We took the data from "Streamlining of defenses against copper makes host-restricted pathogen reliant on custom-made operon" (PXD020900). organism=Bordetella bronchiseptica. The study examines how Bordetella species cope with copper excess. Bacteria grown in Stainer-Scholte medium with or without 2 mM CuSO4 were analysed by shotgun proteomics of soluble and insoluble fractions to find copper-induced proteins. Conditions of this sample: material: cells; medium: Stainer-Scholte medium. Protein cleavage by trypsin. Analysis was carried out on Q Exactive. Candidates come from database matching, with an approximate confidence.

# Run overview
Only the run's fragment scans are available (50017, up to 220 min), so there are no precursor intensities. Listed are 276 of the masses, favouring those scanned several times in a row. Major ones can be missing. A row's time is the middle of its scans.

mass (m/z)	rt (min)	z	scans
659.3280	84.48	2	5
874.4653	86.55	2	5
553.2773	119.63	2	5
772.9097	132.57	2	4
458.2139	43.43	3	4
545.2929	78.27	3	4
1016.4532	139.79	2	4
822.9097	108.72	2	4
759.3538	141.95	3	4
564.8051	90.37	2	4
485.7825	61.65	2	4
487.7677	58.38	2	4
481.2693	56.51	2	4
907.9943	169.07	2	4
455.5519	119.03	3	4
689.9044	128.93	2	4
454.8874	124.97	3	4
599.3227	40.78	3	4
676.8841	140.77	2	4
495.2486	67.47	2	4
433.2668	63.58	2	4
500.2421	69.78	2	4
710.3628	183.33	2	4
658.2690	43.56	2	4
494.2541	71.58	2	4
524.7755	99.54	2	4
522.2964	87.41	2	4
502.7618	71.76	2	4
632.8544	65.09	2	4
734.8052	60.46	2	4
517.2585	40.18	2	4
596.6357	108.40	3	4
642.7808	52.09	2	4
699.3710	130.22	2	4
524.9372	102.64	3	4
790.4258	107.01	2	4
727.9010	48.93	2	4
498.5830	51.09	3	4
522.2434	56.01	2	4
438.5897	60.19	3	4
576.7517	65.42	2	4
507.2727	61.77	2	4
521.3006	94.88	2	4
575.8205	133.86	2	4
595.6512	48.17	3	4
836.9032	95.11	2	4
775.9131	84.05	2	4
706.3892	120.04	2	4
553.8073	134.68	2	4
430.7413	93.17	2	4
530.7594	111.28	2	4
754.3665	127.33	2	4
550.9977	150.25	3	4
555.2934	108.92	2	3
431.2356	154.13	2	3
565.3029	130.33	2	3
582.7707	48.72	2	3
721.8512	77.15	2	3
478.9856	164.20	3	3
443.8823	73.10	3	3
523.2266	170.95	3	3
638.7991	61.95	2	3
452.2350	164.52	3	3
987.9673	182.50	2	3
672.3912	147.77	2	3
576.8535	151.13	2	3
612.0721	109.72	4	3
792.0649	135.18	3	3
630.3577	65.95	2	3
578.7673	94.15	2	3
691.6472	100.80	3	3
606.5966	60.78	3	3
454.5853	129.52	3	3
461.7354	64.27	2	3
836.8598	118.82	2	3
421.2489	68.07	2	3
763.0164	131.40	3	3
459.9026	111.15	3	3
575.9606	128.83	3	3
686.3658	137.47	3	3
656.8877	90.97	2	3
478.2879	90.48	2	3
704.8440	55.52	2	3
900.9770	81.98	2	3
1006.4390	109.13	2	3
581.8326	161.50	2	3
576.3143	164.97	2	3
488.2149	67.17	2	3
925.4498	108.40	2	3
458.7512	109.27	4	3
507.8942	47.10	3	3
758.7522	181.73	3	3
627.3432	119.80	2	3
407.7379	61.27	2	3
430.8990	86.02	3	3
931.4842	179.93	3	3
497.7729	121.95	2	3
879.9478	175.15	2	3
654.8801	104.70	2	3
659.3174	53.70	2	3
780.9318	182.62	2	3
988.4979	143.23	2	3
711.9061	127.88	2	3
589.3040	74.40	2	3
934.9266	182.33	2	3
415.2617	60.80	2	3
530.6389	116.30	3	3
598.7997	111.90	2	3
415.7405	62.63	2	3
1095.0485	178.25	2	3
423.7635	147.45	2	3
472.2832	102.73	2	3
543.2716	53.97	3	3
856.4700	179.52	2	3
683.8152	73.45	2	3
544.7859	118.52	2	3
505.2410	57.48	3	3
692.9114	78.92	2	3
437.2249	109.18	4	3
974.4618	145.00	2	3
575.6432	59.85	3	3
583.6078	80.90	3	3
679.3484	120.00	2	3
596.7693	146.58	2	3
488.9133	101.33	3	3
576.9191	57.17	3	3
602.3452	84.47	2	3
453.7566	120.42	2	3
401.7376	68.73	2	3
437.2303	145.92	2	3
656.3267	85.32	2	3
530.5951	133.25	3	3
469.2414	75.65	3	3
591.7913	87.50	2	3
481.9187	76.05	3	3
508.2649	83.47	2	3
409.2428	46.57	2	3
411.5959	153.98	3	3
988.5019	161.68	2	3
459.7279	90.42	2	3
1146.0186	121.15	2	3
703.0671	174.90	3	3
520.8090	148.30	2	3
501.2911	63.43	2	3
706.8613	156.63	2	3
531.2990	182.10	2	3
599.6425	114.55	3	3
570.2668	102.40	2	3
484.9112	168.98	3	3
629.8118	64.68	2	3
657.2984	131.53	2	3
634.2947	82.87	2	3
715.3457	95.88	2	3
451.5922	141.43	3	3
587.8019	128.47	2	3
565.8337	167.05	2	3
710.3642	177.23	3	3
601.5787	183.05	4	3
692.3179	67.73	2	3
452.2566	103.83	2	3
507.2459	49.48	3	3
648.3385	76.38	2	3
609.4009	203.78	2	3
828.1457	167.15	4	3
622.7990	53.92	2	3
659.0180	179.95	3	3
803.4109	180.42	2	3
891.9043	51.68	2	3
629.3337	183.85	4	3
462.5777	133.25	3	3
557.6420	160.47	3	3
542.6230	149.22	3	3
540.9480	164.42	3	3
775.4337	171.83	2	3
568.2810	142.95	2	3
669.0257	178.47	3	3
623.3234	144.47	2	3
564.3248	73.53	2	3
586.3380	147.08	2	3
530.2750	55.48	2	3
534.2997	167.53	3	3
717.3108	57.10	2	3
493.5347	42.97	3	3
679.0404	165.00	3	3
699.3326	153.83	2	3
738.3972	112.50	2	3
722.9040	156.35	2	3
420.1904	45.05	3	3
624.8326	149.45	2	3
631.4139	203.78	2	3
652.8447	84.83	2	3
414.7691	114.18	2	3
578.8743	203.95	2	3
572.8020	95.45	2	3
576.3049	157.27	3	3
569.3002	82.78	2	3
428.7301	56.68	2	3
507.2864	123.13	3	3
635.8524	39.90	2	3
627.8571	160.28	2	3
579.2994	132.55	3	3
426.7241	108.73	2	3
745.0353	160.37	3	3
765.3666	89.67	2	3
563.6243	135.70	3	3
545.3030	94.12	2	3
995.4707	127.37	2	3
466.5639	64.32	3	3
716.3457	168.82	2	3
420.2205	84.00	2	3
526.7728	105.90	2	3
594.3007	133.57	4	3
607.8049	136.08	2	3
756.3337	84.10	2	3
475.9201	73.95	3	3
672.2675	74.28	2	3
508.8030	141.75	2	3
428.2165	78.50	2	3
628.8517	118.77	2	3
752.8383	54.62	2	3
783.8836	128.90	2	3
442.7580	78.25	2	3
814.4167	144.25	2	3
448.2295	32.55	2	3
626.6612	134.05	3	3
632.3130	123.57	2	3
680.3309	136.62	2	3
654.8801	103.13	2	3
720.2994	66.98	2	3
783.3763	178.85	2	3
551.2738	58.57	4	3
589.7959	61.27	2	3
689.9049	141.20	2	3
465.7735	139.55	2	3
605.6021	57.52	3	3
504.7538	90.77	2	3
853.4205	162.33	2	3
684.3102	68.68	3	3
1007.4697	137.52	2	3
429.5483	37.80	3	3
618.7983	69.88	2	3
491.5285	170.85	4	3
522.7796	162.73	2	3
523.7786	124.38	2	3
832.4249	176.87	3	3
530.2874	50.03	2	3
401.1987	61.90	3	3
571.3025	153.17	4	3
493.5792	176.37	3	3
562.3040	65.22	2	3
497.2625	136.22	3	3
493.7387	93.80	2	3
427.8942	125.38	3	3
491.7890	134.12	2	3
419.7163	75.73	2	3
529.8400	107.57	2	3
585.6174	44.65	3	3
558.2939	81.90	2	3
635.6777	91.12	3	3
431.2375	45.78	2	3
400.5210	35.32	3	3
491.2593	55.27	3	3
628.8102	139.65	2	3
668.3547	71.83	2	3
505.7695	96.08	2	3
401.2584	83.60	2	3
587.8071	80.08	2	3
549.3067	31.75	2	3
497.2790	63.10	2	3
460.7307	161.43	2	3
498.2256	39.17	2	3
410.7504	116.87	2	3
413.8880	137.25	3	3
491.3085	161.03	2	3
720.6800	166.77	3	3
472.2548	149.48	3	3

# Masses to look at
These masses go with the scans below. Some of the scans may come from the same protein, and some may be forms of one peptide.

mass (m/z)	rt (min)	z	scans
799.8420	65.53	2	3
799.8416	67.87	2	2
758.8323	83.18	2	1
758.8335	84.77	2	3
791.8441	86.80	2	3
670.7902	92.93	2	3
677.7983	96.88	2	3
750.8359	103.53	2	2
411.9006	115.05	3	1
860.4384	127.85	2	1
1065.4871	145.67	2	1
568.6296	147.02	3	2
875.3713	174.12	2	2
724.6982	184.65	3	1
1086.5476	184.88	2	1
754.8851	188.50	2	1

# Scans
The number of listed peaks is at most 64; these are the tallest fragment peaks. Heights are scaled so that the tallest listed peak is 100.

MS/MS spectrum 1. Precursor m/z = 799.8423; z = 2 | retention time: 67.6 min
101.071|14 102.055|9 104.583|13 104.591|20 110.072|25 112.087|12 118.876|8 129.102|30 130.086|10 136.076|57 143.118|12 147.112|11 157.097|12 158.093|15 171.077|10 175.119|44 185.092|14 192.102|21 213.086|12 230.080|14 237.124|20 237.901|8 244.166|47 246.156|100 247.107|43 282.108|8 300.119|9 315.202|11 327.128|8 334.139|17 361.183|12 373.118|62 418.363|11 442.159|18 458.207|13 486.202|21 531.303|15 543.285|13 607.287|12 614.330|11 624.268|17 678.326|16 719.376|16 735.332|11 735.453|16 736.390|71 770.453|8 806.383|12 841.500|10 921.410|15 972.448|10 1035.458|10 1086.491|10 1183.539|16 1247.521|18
Interpretation: YTSPDNDQAM[Oxidation]VDAR (99%)
Annotation:
101.07 → imm(Q)
112.09 → imm(R-NH3)
136.08 → imm(Y)
158.09 → y1-NH3
175.12 → y1
237.12 → a2
246.16 → y2
247.11 → b2-H2O
282.11 → internal SPD-H2O
300.12 → internal SPD
327.13 → internal PDN
334.14 → b3-H2O
361.18 → y3
442.16 → internal PDND
543.29 → y5-CH4SO
607.29 → y5
614.33 → y6-CH4SO
624.27 → y11++
678.33 → y6
806.38 → y7
921.41 → y8
1035.46 → y9
1183.54 → y11-CH4SO

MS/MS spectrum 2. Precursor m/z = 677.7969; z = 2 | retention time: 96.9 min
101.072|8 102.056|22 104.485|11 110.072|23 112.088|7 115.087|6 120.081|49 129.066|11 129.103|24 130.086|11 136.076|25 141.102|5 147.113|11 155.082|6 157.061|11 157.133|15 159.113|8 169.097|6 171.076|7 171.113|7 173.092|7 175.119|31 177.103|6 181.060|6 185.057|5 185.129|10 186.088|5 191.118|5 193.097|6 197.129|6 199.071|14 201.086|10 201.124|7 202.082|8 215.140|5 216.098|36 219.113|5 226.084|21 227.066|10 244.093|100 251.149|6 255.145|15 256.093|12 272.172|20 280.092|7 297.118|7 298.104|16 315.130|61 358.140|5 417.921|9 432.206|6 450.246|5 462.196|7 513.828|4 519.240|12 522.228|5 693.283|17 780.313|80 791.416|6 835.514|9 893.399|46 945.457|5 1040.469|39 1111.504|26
Interpretation: NEAFLSC[Propionamide]SC[Carbamidomethyl]PR (90%)
Annotation:
102.06 → imm(E)
112.09 → imm(R-NH3)
120.08 → imm(F)
173.09 → internal EA-CO
175.12 → y1
191.12 → internal AF-CO
201.09 → internal EA
201.12 → internal LS
216.10 → a2
219.11 → internal AF
226.08 → b2-H2O
227.07 → b2-NH3
244.09 → b2
255.15 → y2-NH3
272.17 → y2
297.12 → b3-H2O
298.10 → b3-NH3
315.13 → b3
432.21 → y3
462.20 → b4
519.24 → y4
693.28 → y5
780.31 → y6
893.40 → y7
1040.47 → y8
1111.50 → y9

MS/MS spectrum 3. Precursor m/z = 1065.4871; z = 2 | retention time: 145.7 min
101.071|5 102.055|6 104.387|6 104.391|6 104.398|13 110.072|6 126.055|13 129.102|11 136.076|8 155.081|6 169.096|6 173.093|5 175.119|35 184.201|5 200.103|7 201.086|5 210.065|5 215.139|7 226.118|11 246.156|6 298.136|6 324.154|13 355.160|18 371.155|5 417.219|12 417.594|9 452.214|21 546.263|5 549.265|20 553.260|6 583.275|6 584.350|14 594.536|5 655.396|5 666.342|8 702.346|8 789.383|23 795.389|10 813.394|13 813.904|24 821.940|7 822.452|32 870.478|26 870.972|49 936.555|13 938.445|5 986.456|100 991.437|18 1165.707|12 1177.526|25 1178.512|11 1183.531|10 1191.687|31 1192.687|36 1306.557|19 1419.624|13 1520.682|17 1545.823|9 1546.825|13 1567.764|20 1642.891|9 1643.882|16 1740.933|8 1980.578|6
Interpretation: ASPPEQTLEWSDSGVEGANR (99%)
Annotation:
101.07 → imm(Q)
102.06 → imm(E)
175.12 → y1
324.15 → internal PPE
355.16 → internal PEQ
417.22 → y4
452.21 → internal PPEQ
546.26 → y5
553.26 → internal PPEQT
666.34 → internal PPEQTL
702.35 → y7
789.38 → y8
986.46 → y18++
991.44 → y10
1177.53 → y11
1306.56 → y12
1419.62 → y13
1520.68 → y14

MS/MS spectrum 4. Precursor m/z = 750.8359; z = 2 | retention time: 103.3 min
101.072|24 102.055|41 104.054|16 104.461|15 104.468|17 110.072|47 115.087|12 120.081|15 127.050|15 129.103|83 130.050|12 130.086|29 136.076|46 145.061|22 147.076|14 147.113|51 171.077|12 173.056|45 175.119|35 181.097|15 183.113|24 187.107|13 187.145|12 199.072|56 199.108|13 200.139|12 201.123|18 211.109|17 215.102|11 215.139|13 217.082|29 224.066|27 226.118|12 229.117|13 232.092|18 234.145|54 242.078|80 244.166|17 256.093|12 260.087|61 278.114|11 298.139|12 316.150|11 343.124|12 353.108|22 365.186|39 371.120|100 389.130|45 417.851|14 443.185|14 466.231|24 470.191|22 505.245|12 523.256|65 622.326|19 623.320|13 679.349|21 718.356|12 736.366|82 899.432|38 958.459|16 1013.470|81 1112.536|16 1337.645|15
Interpretation: DGSEVNYGGVGTMSK (99%)
Annotation:
102.06 → imm(E)
104.05 → imm(M)
129.10 → y1-H2O
130.09 → y1-NH3
136.08 → imm(Y)
145.06 → a2
147.11 → y1
173.06 → b2
199.07 → internal SE-H2O
201.12 → internal EV-CO
211.11 → internal EV-H2O
217.08 → internal SE
229.12 → internal EV
232.09 → a3
234.15 → y2
242.08 → b3-H2O
260.09 → b3
278.11 → internal NY
298.14 → internal SEV-H2O
316.15 → internal SEV
365.19 → y3
371.12 → b4-H2O
389.13 → b4
466.23 → y4
470.19 → b5-H2O
505.25 → y5-H2O
523.26 → y5
622.33 → y6
679.35 → y7
718.36 → y8-H2O
736.37 → y8
899.43 → y9
1013.47 → y10
1112.54 → y11

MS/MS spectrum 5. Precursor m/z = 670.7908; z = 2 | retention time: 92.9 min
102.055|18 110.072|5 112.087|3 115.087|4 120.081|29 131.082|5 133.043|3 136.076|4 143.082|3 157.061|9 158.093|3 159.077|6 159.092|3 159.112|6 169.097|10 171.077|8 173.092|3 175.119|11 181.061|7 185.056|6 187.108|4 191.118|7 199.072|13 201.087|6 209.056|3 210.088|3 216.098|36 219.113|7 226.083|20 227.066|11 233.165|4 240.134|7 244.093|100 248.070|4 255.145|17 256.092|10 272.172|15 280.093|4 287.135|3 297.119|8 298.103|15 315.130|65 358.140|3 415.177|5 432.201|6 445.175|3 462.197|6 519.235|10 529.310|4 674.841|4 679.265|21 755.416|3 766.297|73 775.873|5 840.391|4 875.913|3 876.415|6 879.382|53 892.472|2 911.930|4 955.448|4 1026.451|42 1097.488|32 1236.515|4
Against scan 2, this peptide measures about 14.01 Da lighter. The peaks in common include that scan's b2, b3, b4, y1, y2, y3 and y4. Moved by the same mass: scan 2's y5 to 679.27, y6 to 766.30, y7 to 879.38, y8 to 1026.45, y9 to 1097.49.
Interpretation: NEAFLSC[Carbamidomethyl]SC[Carbamidomethyl]PR (99%)
Annotation:
102.06 → imm(E)
112.09 → imm(R-NH3)
120.08 → imm(F)
133.04 → imm(C(cam))
158.09 → y1-NH3
173.09 → internal EA-CO
175.12 → y1
191.12 → internal AF-CO
201.09 → internal EA
216.10 → a2
219.11 → internal AF
226.08 → b2-H2O
227.07 → b2-NH3
244.09 → b2
248.07 → internal SC[Carbamidomethyl]
255.15 → y2-NH3
272.17 → y2
287.14 → a3
297.12 → b3-H2O
298.10 → b3-NH3
315.13 → b3
415.18 → y3-NH3
432.20 → y3
445.18 → b4-NH3
462.20 → b4
519.24 → y4
679.27 → y5
766.30 → y6
879.38 → y7
1026.45 → y8
1097.49 → y9

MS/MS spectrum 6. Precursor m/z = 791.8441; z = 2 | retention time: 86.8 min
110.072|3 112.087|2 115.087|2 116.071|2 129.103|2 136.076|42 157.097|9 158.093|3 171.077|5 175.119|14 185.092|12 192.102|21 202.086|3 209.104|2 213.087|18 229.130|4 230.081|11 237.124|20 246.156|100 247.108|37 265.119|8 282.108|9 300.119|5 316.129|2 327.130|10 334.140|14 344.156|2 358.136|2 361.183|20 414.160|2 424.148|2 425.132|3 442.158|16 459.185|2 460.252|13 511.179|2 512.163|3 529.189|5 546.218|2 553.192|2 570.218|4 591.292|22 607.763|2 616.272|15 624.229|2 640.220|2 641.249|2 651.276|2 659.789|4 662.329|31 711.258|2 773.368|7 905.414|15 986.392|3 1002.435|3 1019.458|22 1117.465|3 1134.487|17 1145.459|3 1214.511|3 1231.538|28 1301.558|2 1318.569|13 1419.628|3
Relative to scan 1, the neutral mass is about 16.00 Da lighter. Shared peaks include scan 1's y1, y2 and y3. Moved by the same mass, divided by the ion's charge: scan 1's y5 to 591.29, y6 to 662.33, y8 to 905.41, y9 to 1019.46, y11++ to 616.27.
Interpretation: YTSPDNDQAMVDAR (99%)
Annotation:
112.09 → imm(R-NH3)
136.08 → imm(Y)
157.10 → internal SP-CO
158.09 → y1-NH3
175.12 → y1
185.09 → internal SP
213.09 → internal PD
229.13 → y2-NH3
237.12 → a2
246.16 → y2
247.11 → b2-H2O
265.12 → b2
282.11 → internal SPD-H2O
300.12 → internal SPD
327.13 → internal PDN
334.14 → b3-H2O
344.16 → y3-NH3
358.14 → internal NDQ
361.18 → y3
414.16 → internal SPDN
442.16 → internal PDND
460.25 → y4
546.22 → b5-H2O
570.22 → internal PDNDQ
591.29 → y5
607.76 → y11-NH3++
616.27 → y11++
641.25 → internal PDNDQA
651.28 → y12-NH3++
659.79 → y12++
662.33 → y6
773.37 → y7-NH3
905.41 → y8
1002.44 → y9-NH3
1019.46 → y9
1117.47 → y10-NH3
1134.49 → y10
1214.51 → y11-NH3
1231.54 → y11
1318.57 → y12
1419.63 → y13

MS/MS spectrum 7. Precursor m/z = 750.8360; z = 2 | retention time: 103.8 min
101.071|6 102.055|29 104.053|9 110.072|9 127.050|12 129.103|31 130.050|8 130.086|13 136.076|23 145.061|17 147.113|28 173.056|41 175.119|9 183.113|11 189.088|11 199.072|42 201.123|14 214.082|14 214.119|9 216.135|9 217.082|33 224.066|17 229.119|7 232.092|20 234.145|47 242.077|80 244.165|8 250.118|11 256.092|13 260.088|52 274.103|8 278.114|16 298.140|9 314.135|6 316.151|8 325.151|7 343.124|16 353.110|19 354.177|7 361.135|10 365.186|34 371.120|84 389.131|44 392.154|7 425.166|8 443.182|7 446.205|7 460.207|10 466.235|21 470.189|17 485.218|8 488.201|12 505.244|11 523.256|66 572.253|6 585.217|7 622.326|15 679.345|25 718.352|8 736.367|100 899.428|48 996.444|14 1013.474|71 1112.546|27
Same precursor as scan 4. The peaks in common include that scan's y4, y5, y6, y7, y8, y9, y10 and y11.
Interpretation: DGSEVNYGGVGTMSK (99%)
Annotation:
102.06 → imm(E)
104.05 → imm(M)
129.10 → y1-H2O
130.09 → y1-NH3
136.08 → imm(Y)
145.06 → a2
147.11 → y1
173.06 → b2
189.09 → internal SE-CO
199.07 → internal SE-H2O
201.12 → internal EV-CO
214.12 → internal VN
216.14 → y2-H2O
217.08 → internal SE
229.12 → internal EV
232.09 → a3
234.15 → y2
242.08 → b3-H2O
250.12 → internal NY-CO
256.09 → internal GSE-H2O
260.09 → b3
274.10 → internal GSE
278.11 → internal NY
298.14 → internal SEV-H2O
316.15 → internal SEV
361.14 → a4
365.19 → y3
371.12 → b4-H2O
389.13 → b4
392.15 → internal NYGG
460.21 → a5
466.24 → y4
470.19 → b5-H2O
488.20 → b5
505.24 → y5-H2O
523.26 → y5
585.22 → b6-NH3
622.33 → y6
679.35 → y7
718.35 → y8-H2O
736.37 → y8
899.43 → y9
996.44 → y10-NH3
1013.47 → y10
1112.55 → y11

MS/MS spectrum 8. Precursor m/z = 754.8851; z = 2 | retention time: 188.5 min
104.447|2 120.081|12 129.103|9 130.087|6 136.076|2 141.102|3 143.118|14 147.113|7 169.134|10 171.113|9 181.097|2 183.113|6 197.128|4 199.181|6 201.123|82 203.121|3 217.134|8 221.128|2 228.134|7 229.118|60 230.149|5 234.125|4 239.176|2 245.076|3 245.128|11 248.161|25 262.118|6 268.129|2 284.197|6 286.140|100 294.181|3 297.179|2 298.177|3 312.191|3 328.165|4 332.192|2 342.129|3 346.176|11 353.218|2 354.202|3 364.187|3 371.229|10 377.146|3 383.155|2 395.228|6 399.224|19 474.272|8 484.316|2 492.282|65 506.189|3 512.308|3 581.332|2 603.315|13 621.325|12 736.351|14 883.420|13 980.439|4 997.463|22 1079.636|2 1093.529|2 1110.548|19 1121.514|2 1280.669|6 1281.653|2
Interpretation: DLGLLNFDEPFTK (99%)
Annotation:
120.08 → imm(F)
129.10 → y1-H2O
130.09 → y1-NH3
143.12 → internal LG-CO
147.11 → y1
171.11 → internal LG
201.12 → a2
217.13 → internal PF-CO
228.13 → internal LN
229.12 → b2
230.15 → y2-H2O
234.13 → internal NF-CO
245.08 → internal DE
245.13 → internal PF
248.16 → y2
262.12 → internal NF
268.13 → b3-H2O
284.20 → internal LGL
286.14 → b3
328.17 → internal PFT-H2O
342.13 → internal DEP
346.18 → internal PFT
371.23 → a4
377.15 → internal NFD
395.23 → y3
399.22 → b4
474.27 → y4-H2O
484.32 → a5
492.28 → y4
506.19 → internal NFDE
512.31 → b5
603.32 → y5-H2O
621.33 → y5
736.35 → y6
883.42 → y7
980.44 → y8-NH3
997.46 → y8
1093.53 → y9-NH3
1110.55 → y9

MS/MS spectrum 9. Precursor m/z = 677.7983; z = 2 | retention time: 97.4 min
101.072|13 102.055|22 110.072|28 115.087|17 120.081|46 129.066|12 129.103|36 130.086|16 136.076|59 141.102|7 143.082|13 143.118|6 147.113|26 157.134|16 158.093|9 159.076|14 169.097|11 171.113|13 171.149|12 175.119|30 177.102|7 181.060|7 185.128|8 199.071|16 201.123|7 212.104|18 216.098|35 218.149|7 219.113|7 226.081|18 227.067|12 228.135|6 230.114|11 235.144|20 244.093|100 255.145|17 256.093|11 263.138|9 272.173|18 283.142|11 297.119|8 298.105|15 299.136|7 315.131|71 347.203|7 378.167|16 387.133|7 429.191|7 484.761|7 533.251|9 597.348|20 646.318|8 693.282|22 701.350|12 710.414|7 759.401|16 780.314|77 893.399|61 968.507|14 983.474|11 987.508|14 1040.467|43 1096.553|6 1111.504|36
The same precursor as scan 2. A modification may sit on another residue here, which would move the fragments between the two sites. Shared peaks include scan 2's b3, y1, y2, y5, y6, y7, y8 and y9.
Interpretation: NEAFLSC[Carbamidomethyl]SC[Propionamide]PR (75%)
Annotation:
102.06 → imm(E)
120.08 → imm(F)
158.09 → y1-NH3
175.12 → y1
201.12 → internal LS
216.10 → a2
219.11 → internal AF
226.08 → b2-H2O
227.07 → b2-NH3
244.09 → b2
255.15 → y2-NH3
272.17 → y2
297.12 → b3-H2O
298.11 → b3-NH3
315.13 → b3
429.19 → y3-NH3
533.25 → y4
693.28 → y5
780.31 → y6
893.40 → y7
1040.47 → y8
1111.50 → y9

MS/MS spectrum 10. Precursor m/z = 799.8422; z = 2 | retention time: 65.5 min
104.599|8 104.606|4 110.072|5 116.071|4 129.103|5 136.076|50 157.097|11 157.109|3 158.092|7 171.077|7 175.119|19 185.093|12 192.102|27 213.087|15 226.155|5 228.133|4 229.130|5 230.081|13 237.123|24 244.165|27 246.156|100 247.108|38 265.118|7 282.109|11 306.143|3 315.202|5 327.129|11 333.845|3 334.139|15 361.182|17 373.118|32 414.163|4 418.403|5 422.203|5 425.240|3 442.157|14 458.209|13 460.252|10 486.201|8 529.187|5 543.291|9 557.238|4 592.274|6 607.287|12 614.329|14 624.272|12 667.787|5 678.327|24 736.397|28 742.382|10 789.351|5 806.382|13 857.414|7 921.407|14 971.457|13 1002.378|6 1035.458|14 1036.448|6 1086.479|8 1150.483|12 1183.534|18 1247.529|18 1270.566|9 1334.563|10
The same precursor as scan 1, but 2 min earlier. Shared peaks include scan 1's y2, y3, y5, y6, y7, y8, y9 and y11++.
Interpretation: YTSPDNDQAM[Oxidation]VDAR (99%)
Annotation:
136.08 → imm(Y)
157.10 → internal SP-CO
157.11 → y1-H2O
158.09 → y1-NH3
175.12 → y1
185.09 → internal SP
213.09 → internal PD
229.13 → y2-NH3
237.12 → a2
246.16 → y2
247.11 → b2-H2O
265.12 → b2
327.13 → internal PDN
334.14 → b3-H2O
361.18 → y3
414.16 → internal SPDN
442.16 → internal PDND
460.25 → y4
543.29 → y5-CH4SO
592.27 → y11-CH4SO++
607.29 → y5
614.33 → y6-CH4SO
624.27 → y11++
667.79 → y12++
678.33 → y6
742.38 → y7-CH4SO
789.35 → y7-NH3
806.38 → y7
857.41 → y8-CH4SO
921.41 → y8
971.46 → y9-CH4SO
1035.46 → y9
1086.48 → y10-CH4SO
1150.48 → y10
1183.53 → y11-CH4SO
1247.53 → y11
1270.57 → y12-CH4SO
1334.56 → y12

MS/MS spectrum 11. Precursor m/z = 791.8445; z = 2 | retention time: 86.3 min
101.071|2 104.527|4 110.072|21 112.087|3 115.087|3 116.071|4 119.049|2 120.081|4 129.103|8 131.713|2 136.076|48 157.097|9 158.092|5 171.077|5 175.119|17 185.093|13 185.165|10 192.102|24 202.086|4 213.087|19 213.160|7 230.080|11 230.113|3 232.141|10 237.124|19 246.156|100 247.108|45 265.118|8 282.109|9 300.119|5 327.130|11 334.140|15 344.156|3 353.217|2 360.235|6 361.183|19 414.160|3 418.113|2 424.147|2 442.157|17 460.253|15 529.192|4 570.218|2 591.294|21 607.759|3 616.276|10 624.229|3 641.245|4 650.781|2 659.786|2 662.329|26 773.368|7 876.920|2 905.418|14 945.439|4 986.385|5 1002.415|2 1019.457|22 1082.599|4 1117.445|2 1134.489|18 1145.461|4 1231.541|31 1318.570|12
Same precursor as scan 6. The peaks in common include that scan's y6, y8, y9, y10, y11, y11++, y12 and y12++.
Interpretation: YTSPDNDQAMVDAR (99%)
Annotation:
101.07 → imm(Q)
112.09 → imm(R-NH3)
136.08 → imm(Y)
157.10 → internal SP-CO
158.09 → y1-NH3
175.12 → y1
185.09 → internal SP
213.09 → internal PD
237.12 → a2
246.16 → y2
247.11 → b2-H2O
265.12 → b2
282.11 → internal SPD-H2O
300.12 → internal SPD
327.13 → internal PDN
334.14 → b3-H2O
344.16 → y3-NH3
361.18 → y3
414.16 → internal SPDN
442.16 → internal PDND
460.25 → y4
570.22 → internal PDNDQ
591.29 → y5
607.76 → y11-NH3++
616.28 → y11++
650.78 → y12-H2O++
659.79 → y12++
662.33 → y6
773.37 → y7-NH3
905.42 → y8
1002.42 → y9-NH3
1019.46 → y9
1117.45 → y10-NH3
1134.49 → y10
1231.54 → y11
1318.57 → y12

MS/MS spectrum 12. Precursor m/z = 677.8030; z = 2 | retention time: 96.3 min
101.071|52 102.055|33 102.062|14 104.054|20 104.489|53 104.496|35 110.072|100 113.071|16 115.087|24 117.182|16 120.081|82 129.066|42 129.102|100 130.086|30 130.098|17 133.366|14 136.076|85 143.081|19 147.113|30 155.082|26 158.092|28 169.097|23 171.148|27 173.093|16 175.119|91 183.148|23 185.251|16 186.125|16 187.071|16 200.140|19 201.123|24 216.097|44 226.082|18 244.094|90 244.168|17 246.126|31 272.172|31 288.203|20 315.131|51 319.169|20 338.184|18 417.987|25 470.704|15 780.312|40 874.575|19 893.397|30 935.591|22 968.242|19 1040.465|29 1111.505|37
Interpretation: NEAFLSC[Propionamide]SC[Carbamidomethyl]PR (40%)
Annotation:
102.06 → imm(E)
120.08 → imm(F)
158.09 → y1-NH3
175.12 → y1
216.10 → a2
226.08 → b2-H2O
244.09 → b2
272.17 → y2
315.13 → b3
780.31 → y6
893.40 → y7
1040.47 → y8
1111.51 → y9

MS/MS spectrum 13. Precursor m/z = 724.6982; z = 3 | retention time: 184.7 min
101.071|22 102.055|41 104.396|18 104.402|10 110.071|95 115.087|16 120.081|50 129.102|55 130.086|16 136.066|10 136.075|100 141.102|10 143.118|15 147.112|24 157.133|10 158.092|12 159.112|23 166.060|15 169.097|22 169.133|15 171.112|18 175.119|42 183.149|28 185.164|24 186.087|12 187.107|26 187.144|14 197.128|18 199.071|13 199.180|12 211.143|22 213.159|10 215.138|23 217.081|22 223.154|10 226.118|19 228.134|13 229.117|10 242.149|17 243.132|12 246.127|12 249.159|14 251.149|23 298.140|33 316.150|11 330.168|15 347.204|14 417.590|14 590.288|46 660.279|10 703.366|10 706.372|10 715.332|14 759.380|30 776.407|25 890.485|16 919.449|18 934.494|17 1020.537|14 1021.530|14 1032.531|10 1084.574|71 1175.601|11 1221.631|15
Interpretation: SKNNGVDPQSLIDTLGADTAR (90%)
Annotation:
101.07 → imm(Q)
158.09 → y1-NH3
175.12 → y1
347.20 → y3
590.29 → y6
703.37 → y7
715.33 → b7
919.45 → y9
1032.53 → y10

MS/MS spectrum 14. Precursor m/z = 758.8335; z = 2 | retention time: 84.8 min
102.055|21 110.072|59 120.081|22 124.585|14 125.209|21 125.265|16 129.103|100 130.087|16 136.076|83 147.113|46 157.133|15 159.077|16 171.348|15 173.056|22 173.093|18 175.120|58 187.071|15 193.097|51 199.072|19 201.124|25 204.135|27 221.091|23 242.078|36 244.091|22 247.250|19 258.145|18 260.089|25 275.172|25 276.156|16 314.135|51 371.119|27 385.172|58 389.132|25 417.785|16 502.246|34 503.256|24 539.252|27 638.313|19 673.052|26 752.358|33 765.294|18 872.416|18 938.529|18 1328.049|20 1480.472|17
Relative to scan 7, the neutral mass is about 15.99 Da heavier. Shared peaks include that scan's b2, b3, b4 and y1. Moved by the same mass: that scan's y5 to 539.25, y6 to 638.31, y8 to 752.36.
Interpretation: DGSEVNYGGVGTM[Oxidation]SK (99%)
Annotation:
102.06 → imm(E)
129.10 → y1-H2O
130.09 → y1-NH3
136.08 → imm(Y)
147.11 → y1
173.06 → b2
242.08 → b3-H2O
258.15 → internal VGT
260.09 → b3
371.12 → b4-H2O
389.13 → b4
539.25 → y5
638.31 → y6
752.36 → y8
765.29 → b7

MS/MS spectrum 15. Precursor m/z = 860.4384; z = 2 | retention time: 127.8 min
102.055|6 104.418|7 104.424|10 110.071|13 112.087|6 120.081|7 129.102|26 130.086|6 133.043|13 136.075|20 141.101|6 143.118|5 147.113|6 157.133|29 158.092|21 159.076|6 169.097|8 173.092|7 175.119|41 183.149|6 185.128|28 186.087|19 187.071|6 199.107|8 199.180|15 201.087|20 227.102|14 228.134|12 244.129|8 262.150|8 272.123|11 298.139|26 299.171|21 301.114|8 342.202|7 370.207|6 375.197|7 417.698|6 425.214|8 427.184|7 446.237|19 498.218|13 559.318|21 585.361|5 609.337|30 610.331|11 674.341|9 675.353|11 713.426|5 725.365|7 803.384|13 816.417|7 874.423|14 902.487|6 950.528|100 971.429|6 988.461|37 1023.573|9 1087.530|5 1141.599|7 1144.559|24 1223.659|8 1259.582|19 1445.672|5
Interpretation: LLC[Carbamidomethyl]QGM[Oxidation]VLNHIYSR (80%)
Annotation:
110.07 → imm(H)
112.09 → imm(R-NH3)
133.04 → imm(C(cam))
136.08 → imm(Y)
158.09 → y1-NH3
175.12 → y1
199.18 → a2
262.15 → y2
425.21 → y3
675.35 → y5
902.49 → y7

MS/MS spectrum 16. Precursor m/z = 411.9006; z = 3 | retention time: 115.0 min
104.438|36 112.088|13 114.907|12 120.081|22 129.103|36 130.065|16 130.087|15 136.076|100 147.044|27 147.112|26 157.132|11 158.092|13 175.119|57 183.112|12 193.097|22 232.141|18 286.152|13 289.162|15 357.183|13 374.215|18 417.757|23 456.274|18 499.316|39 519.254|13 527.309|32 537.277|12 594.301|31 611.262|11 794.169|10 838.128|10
Interpretation: RLWALGYAQR (99%)
Annotation:
112.09 → imm(R-NH3)
136.08 → imm(Y)
158.09 → y1-NH3
175.12 → y1
286.15 → y2-NH3
374.22 → y3
456.27 → b3
499.32 → a4
527.31 → b4
537.28 → y4
594.30 → y5

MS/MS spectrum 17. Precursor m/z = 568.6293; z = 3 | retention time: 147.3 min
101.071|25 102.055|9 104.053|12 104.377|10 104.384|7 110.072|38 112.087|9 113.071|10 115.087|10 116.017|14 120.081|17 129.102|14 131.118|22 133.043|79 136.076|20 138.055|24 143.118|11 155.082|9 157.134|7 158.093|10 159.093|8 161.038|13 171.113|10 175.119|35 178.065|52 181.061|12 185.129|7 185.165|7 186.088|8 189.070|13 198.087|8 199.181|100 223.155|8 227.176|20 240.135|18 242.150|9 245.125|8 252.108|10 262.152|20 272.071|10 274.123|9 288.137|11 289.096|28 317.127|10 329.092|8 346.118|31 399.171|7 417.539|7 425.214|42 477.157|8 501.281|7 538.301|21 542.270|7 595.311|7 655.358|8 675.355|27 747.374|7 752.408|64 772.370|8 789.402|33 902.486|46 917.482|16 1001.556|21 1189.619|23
Interpretation: LLC[Carbamidomethyl]QGMVLNHIYSR (99%)
Annotation:
101.07 → imm(Q)
104.05 → imm(M)
110.07 → imm(H)
112.09 → imm(R-NH3)
133.04 → imm(C(cam))
136.08 → imm(Y)
158.09 → y1-NH3
175.12 → y1
186.09 → internal QG
189.07 → internal GM
199.18 → a2
227.18 → b2
245.13 → y2-NH3
252.11 → internal NH
262.15 → y2
274.12 → internal LC[Carbamidomethyl]
288.14 → internal GMV
289.10 → internal C[Carbamidomethyl]Q
317.13 → internal QGM
346.12 → internal C[Carbamidomethyl]QG
425.21 → y3
477.16 → internal C[Carbamidomethyl]QGM
501.28 → y8++
538.30 → y4
595.31 → y10++
675.36 → y5
772.37 → y6-NH3
789.40 → y6
902.49 → y7
1001.56 → y8
1189.62 → y10

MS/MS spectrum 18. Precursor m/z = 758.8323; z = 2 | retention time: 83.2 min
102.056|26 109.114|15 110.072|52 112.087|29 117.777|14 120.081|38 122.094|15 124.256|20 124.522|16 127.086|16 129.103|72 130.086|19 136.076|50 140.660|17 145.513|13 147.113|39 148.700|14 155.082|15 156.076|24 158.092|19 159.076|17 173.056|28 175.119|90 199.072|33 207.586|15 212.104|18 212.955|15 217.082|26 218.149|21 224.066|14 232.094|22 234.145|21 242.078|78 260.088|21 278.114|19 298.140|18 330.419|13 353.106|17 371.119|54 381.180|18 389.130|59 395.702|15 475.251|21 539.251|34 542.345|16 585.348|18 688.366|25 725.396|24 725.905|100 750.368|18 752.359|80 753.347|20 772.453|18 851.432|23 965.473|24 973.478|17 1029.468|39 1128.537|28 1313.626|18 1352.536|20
Same precursor as scan 14, but 2 min earlier. Shared peaks include that scan's b2, b3, b4, y1, y5 and y8.
Interpretation: DGSEVNYGGVGTM[Oxidation]SK (99%)
Annotation:
102.06 → imm(E)
129.10 → y1-H2O
130.09 → y1-NH3
136.08 → imm(Y)
147.11 → y1
173.06 → b2
232.09 → a3
234.15 → y2
242.08 → b3-H2O
260.09 → b3
278.11 → internal YGG
371.12 → b4-H2O
381.18 → y3
389.13 → b4
475.25 → y5-CH4SO
539.25 → y5
688.37 → y8-CH4SO
752.36 → y8
851.43 → y9-CH4SO
965.47 → y10-CH4SO
1029.47 → y10
1128.54 → y11
1352.54 → b14-H2O

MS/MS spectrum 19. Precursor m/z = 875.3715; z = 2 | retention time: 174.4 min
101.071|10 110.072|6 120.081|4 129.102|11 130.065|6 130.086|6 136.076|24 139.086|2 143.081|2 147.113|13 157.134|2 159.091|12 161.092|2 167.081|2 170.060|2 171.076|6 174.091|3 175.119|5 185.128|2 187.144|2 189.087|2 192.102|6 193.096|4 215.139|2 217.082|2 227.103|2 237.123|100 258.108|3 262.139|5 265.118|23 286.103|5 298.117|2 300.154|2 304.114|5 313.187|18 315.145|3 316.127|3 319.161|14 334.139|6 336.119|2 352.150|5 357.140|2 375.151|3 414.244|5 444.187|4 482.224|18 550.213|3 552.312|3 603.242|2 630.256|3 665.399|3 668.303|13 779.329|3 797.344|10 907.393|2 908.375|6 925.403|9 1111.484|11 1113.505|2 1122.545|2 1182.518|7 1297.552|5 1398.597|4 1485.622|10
Interpretation: TYSTDAWQEWYGDK (99%)
Annotation:
101.07 → imm(Q)
129.10 → y1-H2O
130.09 → y1-NH3
136.08 → imm(Y)
147.11 → y1
159.09 → imm(W)
161.09 → internal ST-CO
171.08 → internal ST-H2O
189.09 → internal ST
217.08 → internal TD
237.12 → a2
258.11 → internal QE
262.14 → y2
265.12 → b2
286.10 → internal STD-H2O
298.12 → internal EW-H2O
304.11 → internal STD
315.15 → internal WQ
316.13 → internal EW
319.16 → y3
334.14 → b3-H2O
336.12 → internal YGD
352.15 → b3
375.15 → internal STDA
444.19 → internal WQE
482.22 → y4
550.21 → b5-H2O
668.30 → y5
779.33 → y6-H2O
797.34 → y6
907.39 → y7-H2O
908.38 → y7-NH3
925.40 → y7
1111.48 → y8
1182.52 → y9
1297.55 → y10
1398.60 → y11
1485.62 → y12

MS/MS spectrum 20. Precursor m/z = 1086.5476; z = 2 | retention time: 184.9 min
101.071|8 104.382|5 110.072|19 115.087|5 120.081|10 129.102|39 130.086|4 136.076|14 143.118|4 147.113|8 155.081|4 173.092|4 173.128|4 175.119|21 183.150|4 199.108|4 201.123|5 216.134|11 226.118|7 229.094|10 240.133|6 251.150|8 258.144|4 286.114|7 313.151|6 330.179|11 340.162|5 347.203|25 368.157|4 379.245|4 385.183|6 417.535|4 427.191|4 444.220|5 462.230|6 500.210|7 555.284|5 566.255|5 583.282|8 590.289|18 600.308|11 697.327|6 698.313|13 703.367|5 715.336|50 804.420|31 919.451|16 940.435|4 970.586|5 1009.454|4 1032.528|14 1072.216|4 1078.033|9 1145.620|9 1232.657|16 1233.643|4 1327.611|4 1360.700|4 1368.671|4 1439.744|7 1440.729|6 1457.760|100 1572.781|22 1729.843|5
Same neutral mass as scan 13, at another charge and at about the same time. The peaks in common include scan 13's b7, y1, y3, y6, y7, y9 and y10.
Interpretation: SKNNGVDPQSLIDTLGADTAR (98%)
Annotation:
101.07 → imm(Q)
155.08 → internal TA-H2O
173.09 → internal TA
173.13 → internal SL-CO
175.12 → y1
199.11 → b2-NH3
201.12 → internal SL
216.13 → b2
226.12 → internal PQ
229.09 → internal NN
286.11 → internal NNG
313.15 → b3-NH3
330.18 → b3
347.20 → y3
385.18 → internal NNGV
427.19 → b4-NH3
444.22 → b4
462.23 → y4
583.28 → b6-NH3
590.29 → y6
600.31 → b6
697.33 → b7-H2O
698.31 → b7-NH3
703.37 → y7
715.34 → b7
804.42 → y8
919.45 → y9
940.44 → b9
1009.45 → b10-H2O
1032.53 → y10
1078.03 → p-NH3++
1145.62 → y11
1232.66 → y12
1360.70 → y13
1368.67 → b13
1439.74 → y14-H2O
1440.73 → y14-NH3
1457.76 → y14
1572.78 → y15

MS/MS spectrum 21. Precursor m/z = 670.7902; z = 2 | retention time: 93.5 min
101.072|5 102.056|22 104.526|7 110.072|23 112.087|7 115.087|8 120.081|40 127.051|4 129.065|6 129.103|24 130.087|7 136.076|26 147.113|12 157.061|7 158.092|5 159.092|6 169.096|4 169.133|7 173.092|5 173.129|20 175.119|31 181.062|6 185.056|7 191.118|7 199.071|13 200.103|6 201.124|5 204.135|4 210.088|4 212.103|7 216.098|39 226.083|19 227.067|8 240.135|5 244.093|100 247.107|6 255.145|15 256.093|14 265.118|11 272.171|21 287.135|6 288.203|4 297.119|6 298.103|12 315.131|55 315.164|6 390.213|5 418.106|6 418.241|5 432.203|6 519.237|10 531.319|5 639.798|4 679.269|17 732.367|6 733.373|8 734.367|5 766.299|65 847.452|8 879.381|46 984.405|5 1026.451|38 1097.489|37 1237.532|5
The same precursor as scan 5. Shared peaks include scan 5's y2, y3, y4, y5, y6, y7, y8 and y9.
Interpretation: NEAFLSC[Carbamidomethyl]SC[Carbamidomethyl]PR (99%)
Annotation:
102.06 → imm(E)
112.09 → imm(R-NH3)
120.08 → imm(F)
158.09 → y1-NH3
173.13 → internal LS-CO
175.12 → y1
201.12 → internal LS
216.10 → a2
226.08 → b2-H2O
227.07 → b2-NH3
244.09 → b2
255.15 → y2-NH3
272.17 → y2
287.14 → a3
297.12 → b3-H2O
298.10 → b3-NH3
315.13 → b3
432.20 → y3
519.24 → y4
679.27 → y5
766.30 → y6
879.38 → y7
1026.45 → y8
1097.49 → y9

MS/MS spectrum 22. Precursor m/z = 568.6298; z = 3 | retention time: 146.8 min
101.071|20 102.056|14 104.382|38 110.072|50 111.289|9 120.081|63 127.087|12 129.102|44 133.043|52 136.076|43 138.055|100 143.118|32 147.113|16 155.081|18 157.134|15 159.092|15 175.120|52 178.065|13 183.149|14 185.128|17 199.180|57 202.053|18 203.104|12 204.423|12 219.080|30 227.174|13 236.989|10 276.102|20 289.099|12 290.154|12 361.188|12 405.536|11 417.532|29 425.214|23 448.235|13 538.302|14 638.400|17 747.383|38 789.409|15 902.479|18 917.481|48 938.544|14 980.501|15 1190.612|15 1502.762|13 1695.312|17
The same precursor as scan 17. Shared peaks include that scan's b2, y1, y3, y4, y6 and y7.
Interpretation: LLC[Carbamidomethyl]QGMVLNHIYSR (90%)
Annotation:
101.07 → imm(Q)
110.07 → imm(H)
133.04 → imm(C(cam))
136.08 → imm(Y)
175.12 → y1
199.18 → a2
227.17 → b2
425.21 → y3
538.30 → y4
789.41 → y6
902.48 → y7

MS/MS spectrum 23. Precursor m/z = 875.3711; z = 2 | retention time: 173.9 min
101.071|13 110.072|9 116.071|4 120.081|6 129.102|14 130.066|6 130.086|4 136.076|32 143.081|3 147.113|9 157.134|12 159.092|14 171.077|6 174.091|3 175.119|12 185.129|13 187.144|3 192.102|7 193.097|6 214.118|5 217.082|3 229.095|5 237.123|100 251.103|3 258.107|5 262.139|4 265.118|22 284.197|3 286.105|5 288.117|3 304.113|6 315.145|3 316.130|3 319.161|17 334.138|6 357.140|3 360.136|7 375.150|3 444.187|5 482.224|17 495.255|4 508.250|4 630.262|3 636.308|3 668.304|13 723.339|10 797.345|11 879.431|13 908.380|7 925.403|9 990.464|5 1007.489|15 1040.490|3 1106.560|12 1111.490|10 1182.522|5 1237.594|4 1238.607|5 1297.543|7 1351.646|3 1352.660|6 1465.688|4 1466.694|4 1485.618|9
The same precursor as scan 19. Shared peaks include that scan's y4, y5, y6, y7, y8, y9, y10 and y12.
Interpretation: TYSTDAWQEWYGDK (99%)
Annotation:
101.07 → imm(Q)
129.10 → y1-H2O
130.09 → y1-NH3
136.08 → imm(Y)
147.11 → y1
159.09 → imm(W)
217.08 → internal TD
237.12 → a2
251.10 → internal YS
258.11 → internal QE
262.14 → y2
265.12 → b2
286.11 → internal STD-H2O
288.12 → internal TDA
304.11 → internal STD
315.15 → internal WQ
316.13 → internal EW
319.16 → y3
334.14 → b3-H2O
375.15 → internal STDA
444.19 → internal WQE
482.22 → y4
668.30 → y5
797.35 → y6
908.38 → y7-NH3
925.40 → y7
1111.49 → y8
1182.52 → y9
1297.54 → y10
1485.62 → y12

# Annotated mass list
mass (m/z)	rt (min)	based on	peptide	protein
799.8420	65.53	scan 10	YTSPDNDQAM[Oxidation]VDAR	leuS
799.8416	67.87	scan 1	YTSPDNDQAM[Oxidation]VDAR	leuS
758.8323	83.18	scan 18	DGSEVNYGGVGTM[Oxidation]SK	leuS
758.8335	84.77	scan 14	DGSEVNYGGVGTM[Oxidation]SK	leuS
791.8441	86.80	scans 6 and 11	YTSPDNDQAMVDAR	leuS
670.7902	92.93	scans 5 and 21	NEAFLSC[Carbamidomethyl]SC[Carbamidomethyl]PR	leuS
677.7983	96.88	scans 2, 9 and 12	NEAFLSC[Propionamide]SC[Carbamidomethyl]PR	leuS
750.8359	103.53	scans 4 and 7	DGSEVNYGGVGTMSK	leuS
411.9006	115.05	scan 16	RLWALGYAQR	leuS
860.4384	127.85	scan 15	LLC[Carbamidomethyl]QGM[Oxidation]VLNHIYSR (uncertain)	leuS, if the peptide is right
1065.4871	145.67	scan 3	ASPPEQTLEWSDSGVEGANR	leuS
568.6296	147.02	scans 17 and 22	LLC[Carbamidomethyl]QGMVLNHIYSR	leuS
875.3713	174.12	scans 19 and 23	TYSTDAWQEWYGDK	leuS
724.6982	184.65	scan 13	SKNNGVDPQSLIDTLGADTAR	leuS
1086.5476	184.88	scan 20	SKNNGVDPQSLIDTLGADTAR	leuS
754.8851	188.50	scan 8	DLGLLNFDEPFTK	leuS

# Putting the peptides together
- Scans 1, 2, 3, 4, 5, 6, 7, 8, 10, 11, 13, 14, 16, 17, 18, 19, 20, 21, 22 and 23: 9 peptides of Leucine--tRNA ligase (leuS, Q7WH33). These scans cover residues 381-394, 488-498, 523-536, 569-595, 628-663, 669-688 and 692-701 of its 885 residues. Scans 9, 12 and 15 may belong here too.